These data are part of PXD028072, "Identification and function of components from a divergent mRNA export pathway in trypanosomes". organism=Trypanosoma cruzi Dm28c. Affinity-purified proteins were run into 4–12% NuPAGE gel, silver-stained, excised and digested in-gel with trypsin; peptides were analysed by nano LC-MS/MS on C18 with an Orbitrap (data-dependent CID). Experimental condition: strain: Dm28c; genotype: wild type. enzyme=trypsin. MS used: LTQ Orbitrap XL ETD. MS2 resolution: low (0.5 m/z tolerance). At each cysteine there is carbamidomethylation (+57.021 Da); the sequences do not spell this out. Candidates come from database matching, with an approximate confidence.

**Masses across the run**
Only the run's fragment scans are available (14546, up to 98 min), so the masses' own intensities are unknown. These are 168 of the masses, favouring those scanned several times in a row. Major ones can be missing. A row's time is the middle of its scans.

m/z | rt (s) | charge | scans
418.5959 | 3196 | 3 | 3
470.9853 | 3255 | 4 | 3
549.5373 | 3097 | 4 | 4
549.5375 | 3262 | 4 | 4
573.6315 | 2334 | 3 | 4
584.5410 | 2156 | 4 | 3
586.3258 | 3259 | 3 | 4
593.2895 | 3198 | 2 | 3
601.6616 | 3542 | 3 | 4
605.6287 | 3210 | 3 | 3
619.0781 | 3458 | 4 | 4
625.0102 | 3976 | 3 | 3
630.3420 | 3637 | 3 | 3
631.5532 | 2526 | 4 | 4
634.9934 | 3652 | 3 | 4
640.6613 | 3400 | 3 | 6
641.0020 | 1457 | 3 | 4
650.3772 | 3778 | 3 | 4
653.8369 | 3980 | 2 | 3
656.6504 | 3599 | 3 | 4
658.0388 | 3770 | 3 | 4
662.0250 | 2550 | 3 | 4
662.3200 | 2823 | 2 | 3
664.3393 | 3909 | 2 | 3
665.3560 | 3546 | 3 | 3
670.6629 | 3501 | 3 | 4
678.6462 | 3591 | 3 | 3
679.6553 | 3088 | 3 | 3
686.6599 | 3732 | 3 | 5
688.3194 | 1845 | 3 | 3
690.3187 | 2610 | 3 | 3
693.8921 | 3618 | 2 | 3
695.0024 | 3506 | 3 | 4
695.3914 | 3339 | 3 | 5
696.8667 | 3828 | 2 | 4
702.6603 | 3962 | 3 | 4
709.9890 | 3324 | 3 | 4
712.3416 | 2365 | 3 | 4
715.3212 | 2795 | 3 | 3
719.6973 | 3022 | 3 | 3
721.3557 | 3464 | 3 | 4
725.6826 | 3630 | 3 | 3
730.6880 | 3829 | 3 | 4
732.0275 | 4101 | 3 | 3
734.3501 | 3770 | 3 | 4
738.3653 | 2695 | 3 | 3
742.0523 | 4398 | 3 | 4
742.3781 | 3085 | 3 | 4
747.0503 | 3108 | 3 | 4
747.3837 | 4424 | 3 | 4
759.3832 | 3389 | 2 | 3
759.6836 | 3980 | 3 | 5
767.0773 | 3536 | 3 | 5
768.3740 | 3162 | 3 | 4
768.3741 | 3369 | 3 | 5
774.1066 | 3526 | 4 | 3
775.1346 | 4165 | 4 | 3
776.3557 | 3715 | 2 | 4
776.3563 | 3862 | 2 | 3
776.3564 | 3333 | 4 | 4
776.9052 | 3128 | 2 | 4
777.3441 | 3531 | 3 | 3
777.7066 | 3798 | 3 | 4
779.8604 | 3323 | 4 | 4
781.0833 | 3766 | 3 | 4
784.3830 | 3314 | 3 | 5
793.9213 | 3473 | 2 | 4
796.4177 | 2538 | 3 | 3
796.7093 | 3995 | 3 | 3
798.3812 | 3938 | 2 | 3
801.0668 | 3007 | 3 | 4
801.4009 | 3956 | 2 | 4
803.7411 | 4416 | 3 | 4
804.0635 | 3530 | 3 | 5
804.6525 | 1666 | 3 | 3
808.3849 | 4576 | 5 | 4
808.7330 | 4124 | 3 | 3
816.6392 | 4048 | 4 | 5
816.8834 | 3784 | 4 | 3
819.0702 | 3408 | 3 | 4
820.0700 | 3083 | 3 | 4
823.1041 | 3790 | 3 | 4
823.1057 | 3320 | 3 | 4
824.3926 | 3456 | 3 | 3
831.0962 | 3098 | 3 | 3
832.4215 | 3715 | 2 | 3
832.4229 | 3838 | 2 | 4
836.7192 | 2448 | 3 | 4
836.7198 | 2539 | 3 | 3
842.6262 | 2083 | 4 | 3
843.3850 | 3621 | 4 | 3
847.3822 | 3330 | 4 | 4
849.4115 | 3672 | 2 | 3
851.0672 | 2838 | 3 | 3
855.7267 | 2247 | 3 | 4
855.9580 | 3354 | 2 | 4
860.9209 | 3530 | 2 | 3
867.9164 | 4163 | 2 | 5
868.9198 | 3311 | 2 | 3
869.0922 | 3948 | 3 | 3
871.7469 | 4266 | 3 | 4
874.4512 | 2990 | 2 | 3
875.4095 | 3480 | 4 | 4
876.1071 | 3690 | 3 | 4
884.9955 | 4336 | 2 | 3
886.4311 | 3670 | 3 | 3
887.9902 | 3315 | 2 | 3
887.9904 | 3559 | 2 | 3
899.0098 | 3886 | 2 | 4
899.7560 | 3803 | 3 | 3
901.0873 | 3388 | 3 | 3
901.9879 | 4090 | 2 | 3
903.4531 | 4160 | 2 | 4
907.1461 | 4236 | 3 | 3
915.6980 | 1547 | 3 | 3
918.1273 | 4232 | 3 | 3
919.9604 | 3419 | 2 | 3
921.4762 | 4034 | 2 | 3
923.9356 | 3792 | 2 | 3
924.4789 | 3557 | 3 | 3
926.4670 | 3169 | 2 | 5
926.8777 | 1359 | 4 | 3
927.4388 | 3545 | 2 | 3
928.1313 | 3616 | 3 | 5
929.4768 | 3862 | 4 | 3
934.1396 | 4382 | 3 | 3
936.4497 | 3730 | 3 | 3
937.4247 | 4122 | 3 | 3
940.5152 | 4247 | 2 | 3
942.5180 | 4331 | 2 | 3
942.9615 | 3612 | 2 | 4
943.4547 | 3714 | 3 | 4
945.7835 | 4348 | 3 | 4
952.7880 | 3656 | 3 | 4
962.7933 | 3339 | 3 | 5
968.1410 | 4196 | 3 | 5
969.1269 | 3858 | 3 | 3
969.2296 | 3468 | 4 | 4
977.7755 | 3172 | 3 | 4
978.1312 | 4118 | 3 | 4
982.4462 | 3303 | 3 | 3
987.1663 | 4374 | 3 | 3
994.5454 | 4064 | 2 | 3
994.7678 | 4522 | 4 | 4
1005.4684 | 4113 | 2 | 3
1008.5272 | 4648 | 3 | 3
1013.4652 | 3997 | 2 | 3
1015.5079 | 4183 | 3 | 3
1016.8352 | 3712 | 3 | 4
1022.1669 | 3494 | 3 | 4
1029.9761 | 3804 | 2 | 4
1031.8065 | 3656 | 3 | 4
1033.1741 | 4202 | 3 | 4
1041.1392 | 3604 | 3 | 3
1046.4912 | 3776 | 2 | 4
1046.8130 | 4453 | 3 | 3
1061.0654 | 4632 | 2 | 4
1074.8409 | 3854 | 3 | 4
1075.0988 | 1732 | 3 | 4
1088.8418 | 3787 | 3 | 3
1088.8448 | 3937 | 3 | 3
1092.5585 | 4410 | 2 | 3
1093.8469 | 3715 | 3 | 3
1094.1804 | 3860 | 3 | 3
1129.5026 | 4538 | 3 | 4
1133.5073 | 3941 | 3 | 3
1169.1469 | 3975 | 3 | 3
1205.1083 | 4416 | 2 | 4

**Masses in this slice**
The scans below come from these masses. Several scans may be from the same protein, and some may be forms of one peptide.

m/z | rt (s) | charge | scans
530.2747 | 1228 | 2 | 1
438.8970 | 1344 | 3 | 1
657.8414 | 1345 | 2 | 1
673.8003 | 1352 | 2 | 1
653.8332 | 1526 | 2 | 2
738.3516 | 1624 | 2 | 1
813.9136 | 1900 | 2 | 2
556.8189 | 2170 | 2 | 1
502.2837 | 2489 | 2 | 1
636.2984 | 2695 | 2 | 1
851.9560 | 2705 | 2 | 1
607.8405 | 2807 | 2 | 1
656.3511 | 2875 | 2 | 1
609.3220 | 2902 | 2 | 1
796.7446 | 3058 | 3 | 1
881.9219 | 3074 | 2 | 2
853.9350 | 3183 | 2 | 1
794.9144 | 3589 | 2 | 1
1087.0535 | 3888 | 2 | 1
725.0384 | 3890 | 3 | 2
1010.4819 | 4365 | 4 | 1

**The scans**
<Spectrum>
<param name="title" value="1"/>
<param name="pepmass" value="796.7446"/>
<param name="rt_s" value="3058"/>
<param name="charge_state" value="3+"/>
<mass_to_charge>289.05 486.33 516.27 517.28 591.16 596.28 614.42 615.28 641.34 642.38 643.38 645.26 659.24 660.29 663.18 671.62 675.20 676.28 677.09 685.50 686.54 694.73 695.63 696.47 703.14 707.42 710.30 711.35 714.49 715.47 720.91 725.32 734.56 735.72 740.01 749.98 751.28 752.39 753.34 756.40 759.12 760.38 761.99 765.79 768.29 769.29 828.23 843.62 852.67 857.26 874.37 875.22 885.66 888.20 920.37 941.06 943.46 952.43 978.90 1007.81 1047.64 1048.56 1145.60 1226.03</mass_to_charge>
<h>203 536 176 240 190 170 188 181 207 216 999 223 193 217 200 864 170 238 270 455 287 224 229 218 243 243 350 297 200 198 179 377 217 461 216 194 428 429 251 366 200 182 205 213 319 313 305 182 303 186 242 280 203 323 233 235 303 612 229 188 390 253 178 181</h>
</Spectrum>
Putative IDs:
1. GRQDAVEYQPVM[Oxidation]LSIAQPLEK - 0.90
Matched peaks: y(12)++ = 671.62, b(17)++ = 952.43, y(4)+ = 486.33, y(13)++ = 735.72, y(6)+ = 685.50, b(13)++ = 752.39, b(9)+ = 1047.64, b(7)+ = 756.40, b(16)++ = 888.20, b(15)++ = 852.67, b(9)+ 13C = 1048.56, y(8)+ = 885.66, y(5)+ = 614.42, b(15)-H2O++ = 843.62, y(10)+ = 1145.60

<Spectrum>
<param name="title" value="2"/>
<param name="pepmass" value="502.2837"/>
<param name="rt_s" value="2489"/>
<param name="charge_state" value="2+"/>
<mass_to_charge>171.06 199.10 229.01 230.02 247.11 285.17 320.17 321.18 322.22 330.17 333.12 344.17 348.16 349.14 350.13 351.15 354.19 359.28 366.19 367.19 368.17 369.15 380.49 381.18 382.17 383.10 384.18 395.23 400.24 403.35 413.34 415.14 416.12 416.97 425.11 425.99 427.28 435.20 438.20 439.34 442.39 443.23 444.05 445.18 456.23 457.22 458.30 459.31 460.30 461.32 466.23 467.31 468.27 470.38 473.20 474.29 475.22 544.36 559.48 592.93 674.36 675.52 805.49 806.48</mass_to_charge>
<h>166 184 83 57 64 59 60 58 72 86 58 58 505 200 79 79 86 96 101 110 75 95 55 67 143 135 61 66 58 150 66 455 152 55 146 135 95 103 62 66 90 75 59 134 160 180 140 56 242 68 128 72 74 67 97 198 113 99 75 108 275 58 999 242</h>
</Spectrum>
Putative IDs:
1. VVMDVTIAR - 0.99
Matched peaks: y(7)+ = 805.49, y(6)+ = 674.36, y(7)+ 13C = 806.48, y(4)+ = 460.30, b(2)+ = 199.10, a(2)+ = 171.06, y(7)++ = 403.35, b(4)+ = 445.18, b(5)+ = 544.36, y(3)+ = 359.28, b(4)-H2O+ = 427.28, b(3)+ = 330.17, y(5)+ = 559.48, y(4)+ 13C = 461.32, y(6)+ 13C = 675.52

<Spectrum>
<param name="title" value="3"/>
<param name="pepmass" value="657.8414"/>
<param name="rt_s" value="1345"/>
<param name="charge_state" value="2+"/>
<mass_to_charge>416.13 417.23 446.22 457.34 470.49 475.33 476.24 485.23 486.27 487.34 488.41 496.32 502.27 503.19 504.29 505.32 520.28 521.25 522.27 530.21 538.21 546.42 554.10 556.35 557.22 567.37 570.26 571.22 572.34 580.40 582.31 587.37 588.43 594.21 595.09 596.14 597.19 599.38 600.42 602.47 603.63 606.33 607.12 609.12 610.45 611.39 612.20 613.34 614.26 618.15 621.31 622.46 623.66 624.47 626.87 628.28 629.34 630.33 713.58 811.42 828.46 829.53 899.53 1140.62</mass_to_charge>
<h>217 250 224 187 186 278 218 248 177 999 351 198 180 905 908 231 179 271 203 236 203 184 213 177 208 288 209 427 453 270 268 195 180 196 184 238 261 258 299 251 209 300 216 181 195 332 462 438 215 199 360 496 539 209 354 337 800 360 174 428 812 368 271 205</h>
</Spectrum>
Putative IDs:
1. RQEVAEDAIQR - 0.90
Matched peaks: y(4)+ = 487.34, b(7)+ = 828.46, b(7)+ 13C = 829.53, y(4)+ 13C = 488.41, b(5)-NH3+ = 567.37, b(8)+ = 899.53, y(5)+ = 602.47, y(3)+ = 416.13, b(10)+ = 1140.62, b(4)-NH3+ = 496.32

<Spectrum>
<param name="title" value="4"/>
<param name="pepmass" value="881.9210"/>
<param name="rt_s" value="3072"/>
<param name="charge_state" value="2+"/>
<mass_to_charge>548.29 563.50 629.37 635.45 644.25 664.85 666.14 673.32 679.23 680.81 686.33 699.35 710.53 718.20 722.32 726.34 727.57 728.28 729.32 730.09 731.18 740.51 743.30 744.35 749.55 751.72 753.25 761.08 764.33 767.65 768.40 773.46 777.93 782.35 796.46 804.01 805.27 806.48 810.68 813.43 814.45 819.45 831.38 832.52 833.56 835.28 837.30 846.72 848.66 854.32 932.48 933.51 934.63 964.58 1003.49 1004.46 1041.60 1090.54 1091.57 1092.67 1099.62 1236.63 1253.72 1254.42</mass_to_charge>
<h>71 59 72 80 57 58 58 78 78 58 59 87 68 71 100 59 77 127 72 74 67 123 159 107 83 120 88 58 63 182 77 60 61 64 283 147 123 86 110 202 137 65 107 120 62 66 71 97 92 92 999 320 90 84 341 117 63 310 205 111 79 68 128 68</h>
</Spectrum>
Putative IDs:
1. FTFNYSAPLSGSSSAAR - 0.90
Matched peaks: y(10)+ = 932.48, y(11)+ = 1003.49, y(10)+ 13C = 933.51, y(12)+ = 1090.54, y(12)+ 13C = 1091.57, b(7)-H2O+ = 813.43, b(6)-NH3+ = 743.30, y(13)+ = 1253.72, y(11)+ 13C = 1004.46, b(7)+ = 831.38, y(8)+ = 722.32, y(7)+ = 635.45, b(5)+ = 673.32, y(13)-NH3+ = 1236.63, b(9)+ = 1041.60

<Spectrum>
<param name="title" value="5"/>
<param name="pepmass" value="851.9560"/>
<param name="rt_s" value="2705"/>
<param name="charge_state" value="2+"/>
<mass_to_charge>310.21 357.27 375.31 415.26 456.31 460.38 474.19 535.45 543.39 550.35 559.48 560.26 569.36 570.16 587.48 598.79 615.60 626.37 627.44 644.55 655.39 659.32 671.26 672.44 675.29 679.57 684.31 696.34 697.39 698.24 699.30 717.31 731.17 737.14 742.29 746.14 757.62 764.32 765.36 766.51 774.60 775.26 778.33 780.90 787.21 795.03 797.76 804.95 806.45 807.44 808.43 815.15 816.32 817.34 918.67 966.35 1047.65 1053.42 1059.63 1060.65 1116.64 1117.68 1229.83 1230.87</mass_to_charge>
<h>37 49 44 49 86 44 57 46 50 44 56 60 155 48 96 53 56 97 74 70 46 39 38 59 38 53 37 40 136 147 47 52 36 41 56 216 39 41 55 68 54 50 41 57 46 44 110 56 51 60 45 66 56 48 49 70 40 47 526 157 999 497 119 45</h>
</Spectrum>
Putative IDs:
1. IVCTIGPSTQSVEALK - 0.99
Matched peaks: y(11)+ = 1116.64, y(10)+ = 1059.63, y(11)+ 13C = 1117.68, y(14)++ = 746.14, y(10)+ 13C = 1060.65, b(5)-H2O+ = 569.36, y(12)+ = 1229.83, b(6)-H2O+ = 626.37, b(5)+ = 587.48, b(4)-H2O+ = 456.31, b(6)+ = 644.55, b(4)+ = 474.19, y(7)+ = 774.60, y(12)+ 13C = 1230.87, y(4)+ = 460.38

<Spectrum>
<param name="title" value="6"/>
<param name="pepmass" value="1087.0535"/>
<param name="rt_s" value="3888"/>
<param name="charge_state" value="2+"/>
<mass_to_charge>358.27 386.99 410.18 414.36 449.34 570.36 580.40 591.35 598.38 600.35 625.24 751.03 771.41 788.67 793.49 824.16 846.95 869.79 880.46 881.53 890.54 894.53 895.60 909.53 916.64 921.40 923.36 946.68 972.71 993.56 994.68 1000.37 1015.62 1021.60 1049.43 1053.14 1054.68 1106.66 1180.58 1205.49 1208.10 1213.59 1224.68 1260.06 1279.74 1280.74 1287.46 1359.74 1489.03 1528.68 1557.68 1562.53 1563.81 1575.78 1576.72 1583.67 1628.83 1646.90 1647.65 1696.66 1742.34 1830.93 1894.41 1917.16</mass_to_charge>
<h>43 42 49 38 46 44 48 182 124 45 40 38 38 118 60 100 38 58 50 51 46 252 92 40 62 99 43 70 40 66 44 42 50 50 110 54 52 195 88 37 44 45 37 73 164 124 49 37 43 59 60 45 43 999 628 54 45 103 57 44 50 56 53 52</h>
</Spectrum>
Putative IDs:
1. DGGIALAPGDTVLVTSDPAFEK - 0.99
Matched peaks: y(15)+ = 1575.78, y(15)+ 13C = 1576.72, y(8)+ = 894.53, y(10)+ = 1106.66, y(5)+ = 591.35, b(14)+ = 1279.74, b(7)+ = 598.38, b(14)+ 13C = 1280.74, y(15)++ = 788.67, y(16)+ = 1646.90, y(16)++ = 824.16, y(8)+ 13C = 895.60, b(13)+ = 1180.58, y(9)+ = 993.56, y(7)+ = 793.49, y(18)+ = 1830.93, y(17)++ = 880.46, b(7)-H2O+ = 580.40, y(16)-H2O+ = 1628.83, a(7)+ = 570.36, y(9)+ 13C = 994.68, y(19)++ = 972.71, b(5)+ = 414.36

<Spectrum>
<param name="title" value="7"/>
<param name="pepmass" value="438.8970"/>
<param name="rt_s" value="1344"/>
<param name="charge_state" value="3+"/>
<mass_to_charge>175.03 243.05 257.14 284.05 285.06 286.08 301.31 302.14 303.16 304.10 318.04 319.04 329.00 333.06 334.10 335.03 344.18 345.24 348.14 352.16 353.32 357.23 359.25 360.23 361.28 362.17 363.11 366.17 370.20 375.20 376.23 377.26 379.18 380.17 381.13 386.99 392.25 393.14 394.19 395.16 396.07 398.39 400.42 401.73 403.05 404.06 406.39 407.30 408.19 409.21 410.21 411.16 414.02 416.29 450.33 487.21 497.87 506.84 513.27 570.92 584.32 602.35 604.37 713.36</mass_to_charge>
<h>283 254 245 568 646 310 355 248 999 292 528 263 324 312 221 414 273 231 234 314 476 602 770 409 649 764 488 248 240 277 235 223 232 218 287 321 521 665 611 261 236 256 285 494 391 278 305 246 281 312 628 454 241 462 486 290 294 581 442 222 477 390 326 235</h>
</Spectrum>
The same neutral mass as scan 3, in a different charge state and at about the same time. The peaks in common include scan 3's y(3)+, y(4)+ and y(5)+.
Putative IDs:
1. RQEVAEDAIQR - 0.99
Matched peaks: y(2)+ = 303.16, b(6)++ = 357.23, b(9)++ = 506.84, y(7)++ = 401.73, b(8)++ = 450.33, b(5)+ = 584.32, y(3)+ = 416.29, b(4)+ = 513.27, y(5)+ = 602.35, b(9)-H2O++ = 497.87, y(4)+ = 487.21, y(1)+ = 175.03, y(6)++ = 366.17, a(2)+ or b(4)++ = 257.14, b(6)+ = 713.36, b(6)-H2O++ = 348.14, b(10)++ or y(10)-H2O++ = 570.92

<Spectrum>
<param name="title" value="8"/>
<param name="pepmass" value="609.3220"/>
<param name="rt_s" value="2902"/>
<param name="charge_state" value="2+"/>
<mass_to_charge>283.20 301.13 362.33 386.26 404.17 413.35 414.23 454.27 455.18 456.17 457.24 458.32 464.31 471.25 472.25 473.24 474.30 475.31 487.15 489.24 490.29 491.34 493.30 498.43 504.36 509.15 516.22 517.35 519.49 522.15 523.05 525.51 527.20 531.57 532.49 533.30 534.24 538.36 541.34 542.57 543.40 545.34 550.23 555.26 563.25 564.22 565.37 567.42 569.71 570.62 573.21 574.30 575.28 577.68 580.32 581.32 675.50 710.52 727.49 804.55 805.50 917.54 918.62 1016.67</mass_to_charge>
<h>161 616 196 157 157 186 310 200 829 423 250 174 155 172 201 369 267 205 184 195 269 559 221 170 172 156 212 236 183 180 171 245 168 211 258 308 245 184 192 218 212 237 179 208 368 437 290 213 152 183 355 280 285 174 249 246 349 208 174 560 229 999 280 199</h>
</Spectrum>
Putative IDs:
1. NSVLEALENTK - 0.99
Matched peaks: y(8)+ = 917.54, b(3)+ = 301.13, y(7)+ = 804.55, y(4)+ = 491.34, y(6)+ = 675.50, b(4)+ = 414.23, y(8)+ 13C = 918.62, y(7)+ 13C = 805.50, b(7)-NH3+ = 710.52, y(9)+ = 1016.67, y(3)+ = 362.33, b(7)+ = 727.49, b(3)-H2O+ = 283.20, a(4)+ = 386.26

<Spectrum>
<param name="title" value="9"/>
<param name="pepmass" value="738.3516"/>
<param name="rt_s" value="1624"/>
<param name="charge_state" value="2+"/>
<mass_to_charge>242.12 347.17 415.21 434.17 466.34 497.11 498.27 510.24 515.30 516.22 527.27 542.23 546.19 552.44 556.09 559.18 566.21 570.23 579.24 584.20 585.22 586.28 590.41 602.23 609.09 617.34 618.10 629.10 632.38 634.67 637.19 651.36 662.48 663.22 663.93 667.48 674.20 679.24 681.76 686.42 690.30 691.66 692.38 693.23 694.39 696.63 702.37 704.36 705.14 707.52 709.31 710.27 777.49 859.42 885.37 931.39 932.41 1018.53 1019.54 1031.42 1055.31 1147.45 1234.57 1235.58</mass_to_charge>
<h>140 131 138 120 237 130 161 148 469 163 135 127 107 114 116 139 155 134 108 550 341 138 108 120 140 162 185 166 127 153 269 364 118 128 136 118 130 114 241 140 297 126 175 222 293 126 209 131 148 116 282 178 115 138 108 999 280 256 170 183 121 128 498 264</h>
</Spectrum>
Putative IDs:
1. IQSESPGSVETDAR - 0.99
Matched peaks: y(9)+ = 931.39, y(12)+ = 1234.57, y(6)+ = 690.30, y(9)+ 13C = 932.41, y(12)+ 13C = 1235.58, y(10)+ = 1018.53, y(13)++ = 681.76, y(9)++ = 466.34, y(10)+ 13C = 1019.54, b(2)+ = 242.12, b(5)-H2O+ = 527.27, y(11)+ = 1147.45, y(7)+ = 777.49, b(9)+ = 885.37

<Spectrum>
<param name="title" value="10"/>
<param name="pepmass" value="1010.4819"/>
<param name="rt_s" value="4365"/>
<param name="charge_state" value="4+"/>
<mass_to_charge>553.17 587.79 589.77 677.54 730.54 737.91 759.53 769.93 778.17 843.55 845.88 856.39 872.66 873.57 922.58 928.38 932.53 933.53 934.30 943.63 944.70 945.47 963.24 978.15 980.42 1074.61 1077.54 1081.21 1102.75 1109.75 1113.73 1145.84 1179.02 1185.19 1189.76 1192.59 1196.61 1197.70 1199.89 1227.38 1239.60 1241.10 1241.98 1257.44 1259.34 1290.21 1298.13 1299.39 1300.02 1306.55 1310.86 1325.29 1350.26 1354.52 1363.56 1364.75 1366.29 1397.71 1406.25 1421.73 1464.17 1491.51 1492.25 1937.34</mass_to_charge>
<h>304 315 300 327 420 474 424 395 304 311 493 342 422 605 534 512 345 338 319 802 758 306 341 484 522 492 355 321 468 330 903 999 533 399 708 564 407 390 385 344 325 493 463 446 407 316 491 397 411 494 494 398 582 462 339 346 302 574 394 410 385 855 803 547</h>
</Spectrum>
Putative IDs: none found

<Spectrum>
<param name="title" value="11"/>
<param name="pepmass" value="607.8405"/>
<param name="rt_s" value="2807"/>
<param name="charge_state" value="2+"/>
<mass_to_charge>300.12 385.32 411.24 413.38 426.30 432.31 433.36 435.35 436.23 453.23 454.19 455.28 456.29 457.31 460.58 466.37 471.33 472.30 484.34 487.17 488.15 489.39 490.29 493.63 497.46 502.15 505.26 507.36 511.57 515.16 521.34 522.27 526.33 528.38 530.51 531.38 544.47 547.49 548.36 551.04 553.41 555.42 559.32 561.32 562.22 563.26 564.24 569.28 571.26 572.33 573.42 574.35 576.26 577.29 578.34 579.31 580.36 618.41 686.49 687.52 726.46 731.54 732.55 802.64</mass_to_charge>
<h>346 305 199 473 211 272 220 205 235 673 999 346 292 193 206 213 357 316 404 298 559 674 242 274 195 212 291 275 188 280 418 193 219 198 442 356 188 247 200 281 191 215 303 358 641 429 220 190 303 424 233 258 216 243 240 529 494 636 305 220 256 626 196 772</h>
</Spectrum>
Putative IDs:
1. GELLALEGGTVR - 0.99
Matched peaks: y(8)+ = 802.64, y(5)+ = 489.39, y(6)+ = 618.41, y(7)+ = 731.54, b(4)+ = 413.38, b(5)+ = 484.34, b(3)+ = 300.12, y(4)+ = 432.31, b(7)+ = 726.46, y(5)+ 13C = 490.29, b(5)-H2O+ = 466.37, y(7)+ 13C = 732.55

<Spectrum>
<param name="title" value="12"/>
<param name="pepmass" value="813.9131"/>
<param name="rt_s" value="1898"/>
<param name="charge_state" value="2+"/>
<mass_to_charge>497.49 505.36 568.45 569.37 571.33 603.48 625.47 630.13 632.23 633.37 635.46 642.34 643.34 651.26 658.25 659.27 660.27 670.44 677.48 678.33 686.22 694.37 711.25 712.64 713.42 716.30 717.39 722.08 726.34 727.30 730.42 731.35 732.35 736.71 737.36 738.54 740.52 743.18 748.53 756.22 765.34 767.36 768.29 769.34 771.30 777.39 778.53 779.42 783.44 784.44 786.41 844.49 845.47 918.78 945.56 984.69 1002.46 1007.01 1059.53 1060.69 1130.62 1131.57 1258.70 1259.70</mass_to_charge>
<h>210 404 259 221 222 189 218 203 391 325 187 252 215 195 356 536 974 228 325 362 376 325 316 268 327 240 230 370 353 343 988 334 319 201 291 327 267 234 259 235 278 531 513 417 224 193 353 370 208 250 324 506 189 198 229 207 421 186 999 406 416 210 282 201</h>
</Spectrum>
Putative IDs:
1. AIALQAGGTNPQGEGSR - 0.99
Matched peaks: y(11)+ = 1059.53, y(7)+ = 730.42, y(8)+ = 844.49, y(10)+ = 1002.46, y(12)+ = 1130.62, y(11)+ 13C = 1060.69, y(5)+ = 505.36, y(15)++ = 722.08, y(16)++ = 778.53, y(7)+ 13C = 731.35, y(13)+ = 1258.70, b(6)+ = 568.45, y(9)+ = 945.56, b(7)+ = 625.47, y(12)+ 13C = 1131.57, b(5)+ = 497.49, b(9)+ = 783.44, y(13)++ = 630.13, y(13)+ 13C = 1259.70, y(8)+ 13C = 845.47

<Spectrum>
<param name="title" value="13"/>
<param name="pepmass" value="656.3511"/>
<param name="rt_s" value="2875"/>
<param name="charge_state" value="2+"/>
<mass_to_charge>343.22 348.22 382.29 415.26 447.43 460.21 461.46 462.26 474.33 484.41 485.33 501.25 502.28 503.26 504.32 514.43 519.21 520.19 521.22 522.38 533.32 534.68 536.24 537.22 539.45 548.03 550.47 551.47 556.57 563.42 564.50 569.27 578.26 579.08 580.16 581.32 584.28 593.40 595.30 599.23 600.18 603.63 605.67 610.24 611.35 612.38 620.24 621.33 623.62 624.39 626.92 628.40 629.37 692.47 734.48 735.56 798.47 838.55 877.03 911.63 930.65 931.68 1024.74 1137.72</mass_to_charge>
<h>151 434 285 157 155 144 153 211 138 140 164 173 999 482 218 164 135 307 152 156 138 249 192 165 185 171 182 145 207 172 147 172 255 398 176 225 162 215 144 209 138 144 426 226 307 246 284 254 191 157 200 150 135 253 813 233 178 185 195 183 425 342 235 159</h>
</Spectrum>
Putative IDs:
1. [Gln->pyro-Glu]-QNRPVPYWIR - 0.98
Matched peaks: y(5)+ = 734.48, y(7)+ = 930.65, b(3)+ = 382.29, y(5)+ 13C = 735.56, b(4)-NH3+ = 462.26, b(7)+ = 838.55, b(9)+ = 1137.72, y(3)+ = 474.33

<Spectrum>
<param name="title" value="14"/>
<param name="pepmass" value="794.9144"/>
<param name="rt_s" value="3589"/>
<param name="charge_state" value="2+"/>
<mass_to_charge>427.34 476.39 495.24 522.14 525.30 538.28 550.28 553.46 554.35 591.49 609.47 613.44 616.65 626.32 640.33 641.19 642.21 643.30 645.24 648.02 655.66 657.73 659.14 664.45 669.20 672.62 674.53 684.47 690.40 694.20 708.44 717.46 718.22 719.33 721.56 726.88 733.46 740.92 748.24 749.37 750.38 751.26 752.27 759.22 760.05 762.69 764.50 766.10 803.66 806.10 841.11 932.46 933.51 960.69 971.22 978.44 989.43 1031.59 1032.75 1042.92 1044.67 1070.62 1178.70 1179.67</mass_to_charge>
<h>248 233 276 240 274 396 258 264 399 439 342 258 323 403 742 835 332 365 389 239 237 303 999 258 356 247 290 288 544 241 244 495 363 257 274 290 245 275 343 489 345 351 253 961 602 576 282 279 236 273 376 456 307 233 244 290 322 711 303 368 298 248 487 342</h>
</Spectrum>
Putative IDs:
1. APNQFVELVDTVEK - 0.99
Matched peaks: b(6)-NH3+ = 640.33, y(9)+ = 1031.59, y(6)+ = 690.40, y(10)+ = 1178.70, y(8)+ = 932.46, y(10)+ 13C = 1179.67, y(8)+ 13C = 933.51, y(9)+ 13C = 1032.75, y(4)+ = 476.39

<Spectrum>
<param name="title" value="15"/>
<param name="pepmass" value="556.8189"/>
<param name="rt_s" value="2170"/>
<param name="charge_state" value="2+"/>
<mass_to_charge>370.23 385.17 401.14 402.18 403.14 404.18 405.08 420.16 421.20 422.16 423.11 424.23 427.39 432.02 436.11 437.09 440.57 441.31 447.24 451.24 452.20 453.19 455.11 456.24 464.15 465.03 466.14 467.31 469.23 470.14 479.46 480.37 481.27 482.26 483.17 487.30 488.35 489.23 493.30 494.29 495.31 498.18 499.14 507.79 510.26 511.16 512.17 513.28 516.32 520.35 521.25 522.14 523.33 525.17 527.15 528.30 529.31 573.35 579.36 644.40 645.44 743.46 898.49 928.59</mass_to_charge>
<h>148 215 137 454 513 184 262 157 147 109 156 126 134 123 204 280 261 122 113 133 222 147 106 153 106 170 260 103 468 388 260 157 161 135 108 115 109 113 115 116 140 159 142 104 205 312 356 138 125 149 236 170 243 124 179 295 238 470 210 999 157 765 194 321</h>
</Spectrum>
Putative IDs:
1. ALGQVAPSLEK - 0.99
Matched peaks: y(6)+ = 644.40, y(7)+ = 743.46, y(5)+ = 573.35, b(5)+ = 469.23, y(9)+ = 928.59, b(6)-NH3+ = 523.33, y(6)+ 13C = 645.44, b(4)+ = 370.23

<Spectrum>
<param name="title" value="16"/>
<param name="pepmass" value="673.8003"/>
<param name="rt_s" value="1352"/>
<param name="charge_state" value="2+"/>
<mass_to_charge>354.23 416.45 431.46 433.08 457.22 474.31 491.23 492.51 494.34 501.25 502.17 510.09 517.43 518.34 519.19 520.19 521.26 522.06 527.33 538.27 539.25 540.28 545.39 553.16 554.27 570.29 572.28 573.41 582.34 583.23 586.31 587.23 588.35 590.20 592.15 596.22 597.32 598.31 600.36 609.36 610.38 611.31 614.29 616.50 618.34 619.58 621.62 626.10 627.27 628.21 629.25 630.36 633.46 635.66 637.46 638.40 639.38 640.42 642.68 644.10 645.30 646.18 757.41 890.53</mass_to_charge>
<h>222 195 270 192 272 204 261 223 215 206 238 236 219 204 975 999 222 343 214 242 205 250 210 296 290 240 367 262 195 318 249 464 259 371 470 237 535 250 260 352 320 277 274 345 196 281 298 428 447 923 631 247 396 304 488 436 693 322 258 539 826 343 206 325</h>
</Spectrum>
Putative IDs: no confident match

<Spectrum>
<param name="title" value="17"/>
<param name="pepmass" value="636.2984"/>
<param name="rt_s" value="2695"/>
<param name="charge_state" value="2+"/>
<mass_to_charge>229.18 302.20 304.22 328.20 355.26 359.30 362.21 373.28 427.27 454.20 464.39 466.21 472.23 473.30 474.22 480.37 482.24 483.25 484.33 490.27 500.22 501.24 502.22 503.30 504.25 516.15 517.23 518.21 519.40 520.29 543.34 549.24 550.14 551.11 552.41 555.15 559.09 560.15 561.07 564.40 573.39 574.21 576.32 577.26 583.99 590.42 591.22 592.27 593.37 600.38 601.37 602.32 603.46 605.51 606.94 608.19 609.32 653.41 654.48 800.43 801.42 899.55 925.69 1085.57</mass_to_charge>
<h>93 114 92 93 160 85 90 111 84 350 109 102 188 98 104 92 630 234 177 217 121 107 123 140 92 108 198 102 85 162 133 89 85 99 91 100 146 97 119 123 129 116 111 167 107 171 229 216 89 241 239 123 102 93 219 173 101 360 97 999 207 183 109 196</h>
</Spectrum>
Putative IDs:
1. SVDAVFYDAER - 0.99
Matched peaks: y(6)+ = 800.43, y(5)+ = 653.41, b(5)-H2O+ = 454.20, y(4)+ = 490.27, y(6)+ 13C = 801.42, y(9)+ = 1085.57, y(7)+ = 899.55, b(4)-H2O+ = 355.26, y(9)++ = 543.34, b(3)+ = 302.20, b(4)+ = 373.28, y(5)+ 13C = 654.48, y(2)+ = 304.22

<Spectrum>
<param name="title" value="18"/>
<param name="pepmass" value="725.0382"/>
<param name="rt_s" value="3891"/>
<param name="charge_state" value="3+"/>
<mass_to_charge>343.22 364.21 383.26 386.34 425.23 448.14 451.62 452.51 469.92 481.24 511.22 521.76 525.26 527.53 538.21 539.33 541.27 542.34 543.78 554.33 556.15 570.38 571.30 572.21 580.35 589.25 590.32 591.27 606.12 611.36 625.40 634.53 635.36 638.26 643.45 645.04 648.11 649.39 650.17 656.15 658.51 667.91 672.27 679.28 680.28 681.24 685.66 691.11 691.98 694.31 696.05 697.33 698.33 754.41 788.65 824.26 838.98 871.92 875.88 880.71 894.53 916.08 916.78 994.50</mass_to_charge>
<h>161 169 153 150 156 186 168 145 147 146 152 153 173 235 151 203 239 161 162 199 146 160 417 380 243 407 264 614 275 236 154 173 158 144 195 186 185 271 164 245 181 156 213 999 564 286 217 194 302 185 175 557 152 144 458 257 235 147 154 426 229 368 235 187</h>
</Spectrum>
The same neutral mass as scan 6, at another charge and at about the same time. The peaks in common include scan 6's y(8)+, y(15)++, y(16)++ and y(17)++.
Putative IDs:
1. DGGIALAPGDTVLVTSDPAFEK - 0.90
Matched peaks: y(5)+ or b(13)++ = 591.27, y(15)++ = 788.65, y(17)++ = 880.71, y(18)++ = 916.08, y(16)++ = 824.26, b(7)-H2O+ = 580.35, y(8)+ = 894.53, b(15)++ = 691.11, b(4)+ = 343.22

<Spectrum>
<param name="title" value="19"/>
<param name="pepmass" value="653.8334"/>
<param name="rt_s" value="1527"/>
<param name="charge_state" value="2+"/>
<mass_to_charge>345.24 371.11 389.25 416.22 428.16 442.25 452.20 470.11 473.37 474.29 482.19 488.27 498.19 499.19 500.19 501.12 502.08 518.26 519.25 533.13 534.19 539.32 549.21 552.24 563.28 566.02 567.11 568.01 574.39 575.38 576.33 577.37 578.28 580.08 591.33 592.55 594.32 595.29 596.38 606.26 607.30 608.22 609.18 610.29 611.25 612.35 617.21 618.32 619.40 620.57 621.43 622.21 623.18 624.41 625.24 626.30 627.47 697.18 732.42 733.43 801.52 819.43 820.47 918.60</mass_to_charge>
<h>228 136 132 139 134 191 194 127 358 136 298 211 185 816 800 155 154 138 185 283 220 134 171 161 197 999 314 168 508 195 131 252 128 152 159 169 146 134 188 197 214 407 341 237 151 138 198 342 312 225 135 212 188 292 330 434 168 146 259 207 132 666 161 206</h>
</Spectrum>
Putative IDs:
1. ASTEVSSATGAAVR - 0.99
Matched peaks: y(9)+ = 819.43, y(6)+ = 574.39, y(5)+ = 473.37, y(13)++ = 618.32, y(8)+ = 732.42, y(3)+ = 345.24, b(5)+ = 488.27, y(10)+ = 918.60, y(9)+ 13C = 820.47, y(4)+ = 416.22, y(5)+ 13C = 474.29, b(4)-H2O+ = 371.11, b(4)+ = 389.25

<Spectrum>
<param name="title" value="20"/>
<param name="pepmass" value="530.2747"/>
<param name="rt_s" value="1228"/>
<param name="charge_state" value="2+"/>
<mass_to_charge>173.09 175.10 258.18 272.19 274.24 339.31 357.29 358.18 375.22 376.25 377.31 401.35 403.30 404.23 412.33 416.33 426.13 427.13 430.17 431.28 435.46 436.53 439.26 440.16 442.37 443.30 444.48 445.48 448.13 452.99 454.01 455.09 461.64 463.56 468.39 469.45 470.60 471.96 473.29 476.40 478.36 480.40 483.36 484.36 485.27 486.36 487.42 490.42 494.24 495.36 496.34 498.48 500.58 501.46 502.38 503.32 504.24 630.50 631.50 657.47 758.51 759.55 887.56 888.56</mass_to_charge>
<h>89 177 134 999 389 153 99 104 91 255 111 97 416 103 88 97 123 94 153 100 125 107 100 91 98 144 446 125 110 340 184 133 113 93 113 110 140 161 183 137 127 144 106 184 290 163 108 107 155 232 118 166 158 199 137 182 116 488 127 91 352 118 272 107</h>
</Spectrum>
Putative IDs:
1. TAEQVQEVR - 0.95
Matched peaks: y(5)+ = 630.50, y(7)++ = 444.48, y(3)+ = 403.30, y(2)+ or a(3)+ = 274.24, y(6)+ = 758.51, y(7)+ = 887.56, y(1)+ = 175.10, b(4)+ = 430.17, y(5)+ 13C = 631.50, y(6)+ 13C = 759.55, y(7)+ 13C = 888.56, y(3)+ 13C = 404.23, b(6)+ = 657.47, b(2)+ = 173.09

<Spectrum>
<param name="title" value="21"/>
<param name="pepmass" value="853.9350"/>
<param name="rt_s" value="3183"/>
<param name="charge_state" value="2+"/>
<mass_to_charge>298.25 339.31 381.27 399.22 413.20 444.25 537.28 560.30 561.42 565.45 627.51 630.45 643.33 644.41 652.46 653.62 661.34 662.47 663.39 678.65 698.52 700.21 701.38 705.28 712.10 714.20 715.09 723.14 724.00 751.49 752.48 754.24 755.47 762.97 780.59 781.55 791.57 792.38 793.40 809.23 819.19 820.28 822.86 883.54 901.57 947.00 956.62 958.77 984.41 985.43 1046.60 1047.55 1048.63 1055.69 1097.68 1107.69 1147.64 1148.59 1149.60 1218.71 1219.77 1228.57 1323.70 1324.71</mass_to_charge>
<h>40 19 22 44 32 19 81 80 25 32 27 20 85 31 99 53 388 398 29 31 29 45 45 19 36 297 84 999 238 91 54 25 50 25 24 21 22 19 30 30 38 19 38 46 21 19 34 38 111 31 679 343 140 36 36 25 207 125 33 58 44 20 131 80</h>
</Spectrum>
Putative IDs:
1. FDPEATPVVVDYQVK - 0.99
Matched peaks: y(13)++ = 723.14, y(9)+ = 1046.60, b(6)+ = 661.34, y(9)+ 13C = 1047.55, y(13)-H2O++ = 714.20, y(10)+ = 1147.64, y(10)+ 13C = 1148.59, y(5)+ = 652.46, y(6)+ = 751.49, b(6)-H2O+ = 643.33, y(4)+ = 537.28, b(5)+ = 560.30, y(11)+ = 1218.71, y(6)+ 13C = 752.48, y(5)+ 13C = 653.62, y(11)+ 13C = 1219.77, b(10)+ = 1055.69, b(9)+ = 956.62, b(6)-H2O+ 13C = 644.41, b(5)+ 13C = 561.42, y(14)++ = 780.59

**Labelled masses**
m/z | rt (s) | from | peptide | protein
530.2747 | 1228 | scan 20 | TAEQVQEVR | Pyruvate kinase (V5C1M1)
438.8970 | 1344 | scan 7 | RQEVAEDAIQR | Calpain-like cysteine peptidase (V5B5I4)
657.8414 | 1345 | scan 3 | RQEVAEDAIQR | Calpain-like cysteine peptidase (V5B5I4)
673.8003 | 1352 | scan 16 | not assigned | -
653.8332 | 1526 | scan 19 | ASTEVSSATGAAVR | GRAM domain-containing protein (V5D9R6)
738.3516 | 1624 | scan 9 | IQSESPGSVETDAR | MIF4G domain-containing protein (V5BTU8)
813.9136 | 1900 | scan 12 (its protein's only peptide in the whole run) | AIALQAGGTNPQGEGSR | Peroxisome targeting signal 1 receptor (V5B7T1) (rests on one peptide)
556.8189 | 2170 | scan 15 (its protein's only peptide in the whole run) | ALGQVAPSLEK | Thioredoxin domain-containing protein (V5AXR3) (rests on one peptide)
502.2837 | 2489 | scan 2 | VVMDVTIAR | 40S ribosomal protein S17 (A0A2V2VPC2)
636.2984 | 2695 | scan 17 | SVDAVFYDAER | Pyruvate kinase (V5C1M1)
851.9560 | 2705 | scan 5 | IVCTIGPSTQSVEALK | Pyruvate kinase (V5C1M1)
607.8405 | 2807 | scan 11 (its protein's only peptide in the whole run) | GELLALEGGTVR | Uncharacterized protein (A0A7J6XSC0) (rests on one peptide)
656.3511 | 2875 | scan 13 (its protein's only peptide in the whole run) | [Gln->pyro-Glu]-QNRPVPYWIR | Ribosomal protein L39 (V5BCD6) (rests on one peptide)
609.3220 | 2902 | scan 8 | NSVLEALENTK | Calpain-like cysteine peptidase (V5B5I4)
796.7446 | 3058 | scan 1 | GRQDAVEYQPVM[Oxidation]LSIAQPLEK | Calpain-like cysteine peptidase (V5B5I4)
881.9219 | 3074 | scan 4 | FTFNYSAPLSGSSSAAR | Uncharacterized protein (V5BWK1)
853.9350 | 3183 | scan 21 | FDPEATPVVVDYQVK | Calpain-like cysteine peptidase (V5B5I4)
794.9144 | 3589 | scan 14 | APNQFVELVDTVEK | Uncharacterized protein (V5BWK1)
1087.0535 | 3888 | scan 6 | DGGIALAPGDTVLVTSDPAFEK | Pyruvate kinase (V5C1M1)
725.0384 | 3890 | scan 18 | DGGIALAPGDTVLVTSDPAFEK | Pyruvate kinase (V5C1M1)
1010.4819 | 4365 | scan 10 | not assigned | -

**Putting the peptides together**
- Scans 1, 3, 7, 8 and 21: 4 peptides of Calpain-like cysteine peptidase (TCDM_09424, V5B5I4). These scans cover residues 236-246, 294-304, 692-712 and 807-821 of its 837 residues.
- Scans 4 and 14: 2 peptides of Uncharacterized protein (TCDM_02181, V5BWK1). These scans cover residues 2-15 and 248-264 of its 276 residues.
- Scans 5, 6, 17, 18 and 20: 4 peptides of Pyruvate kinase (TCDM_00417, V5C1M1). These scans cover residues 24-39, 97-118, 216-224 and 437-447 of its 499 residues.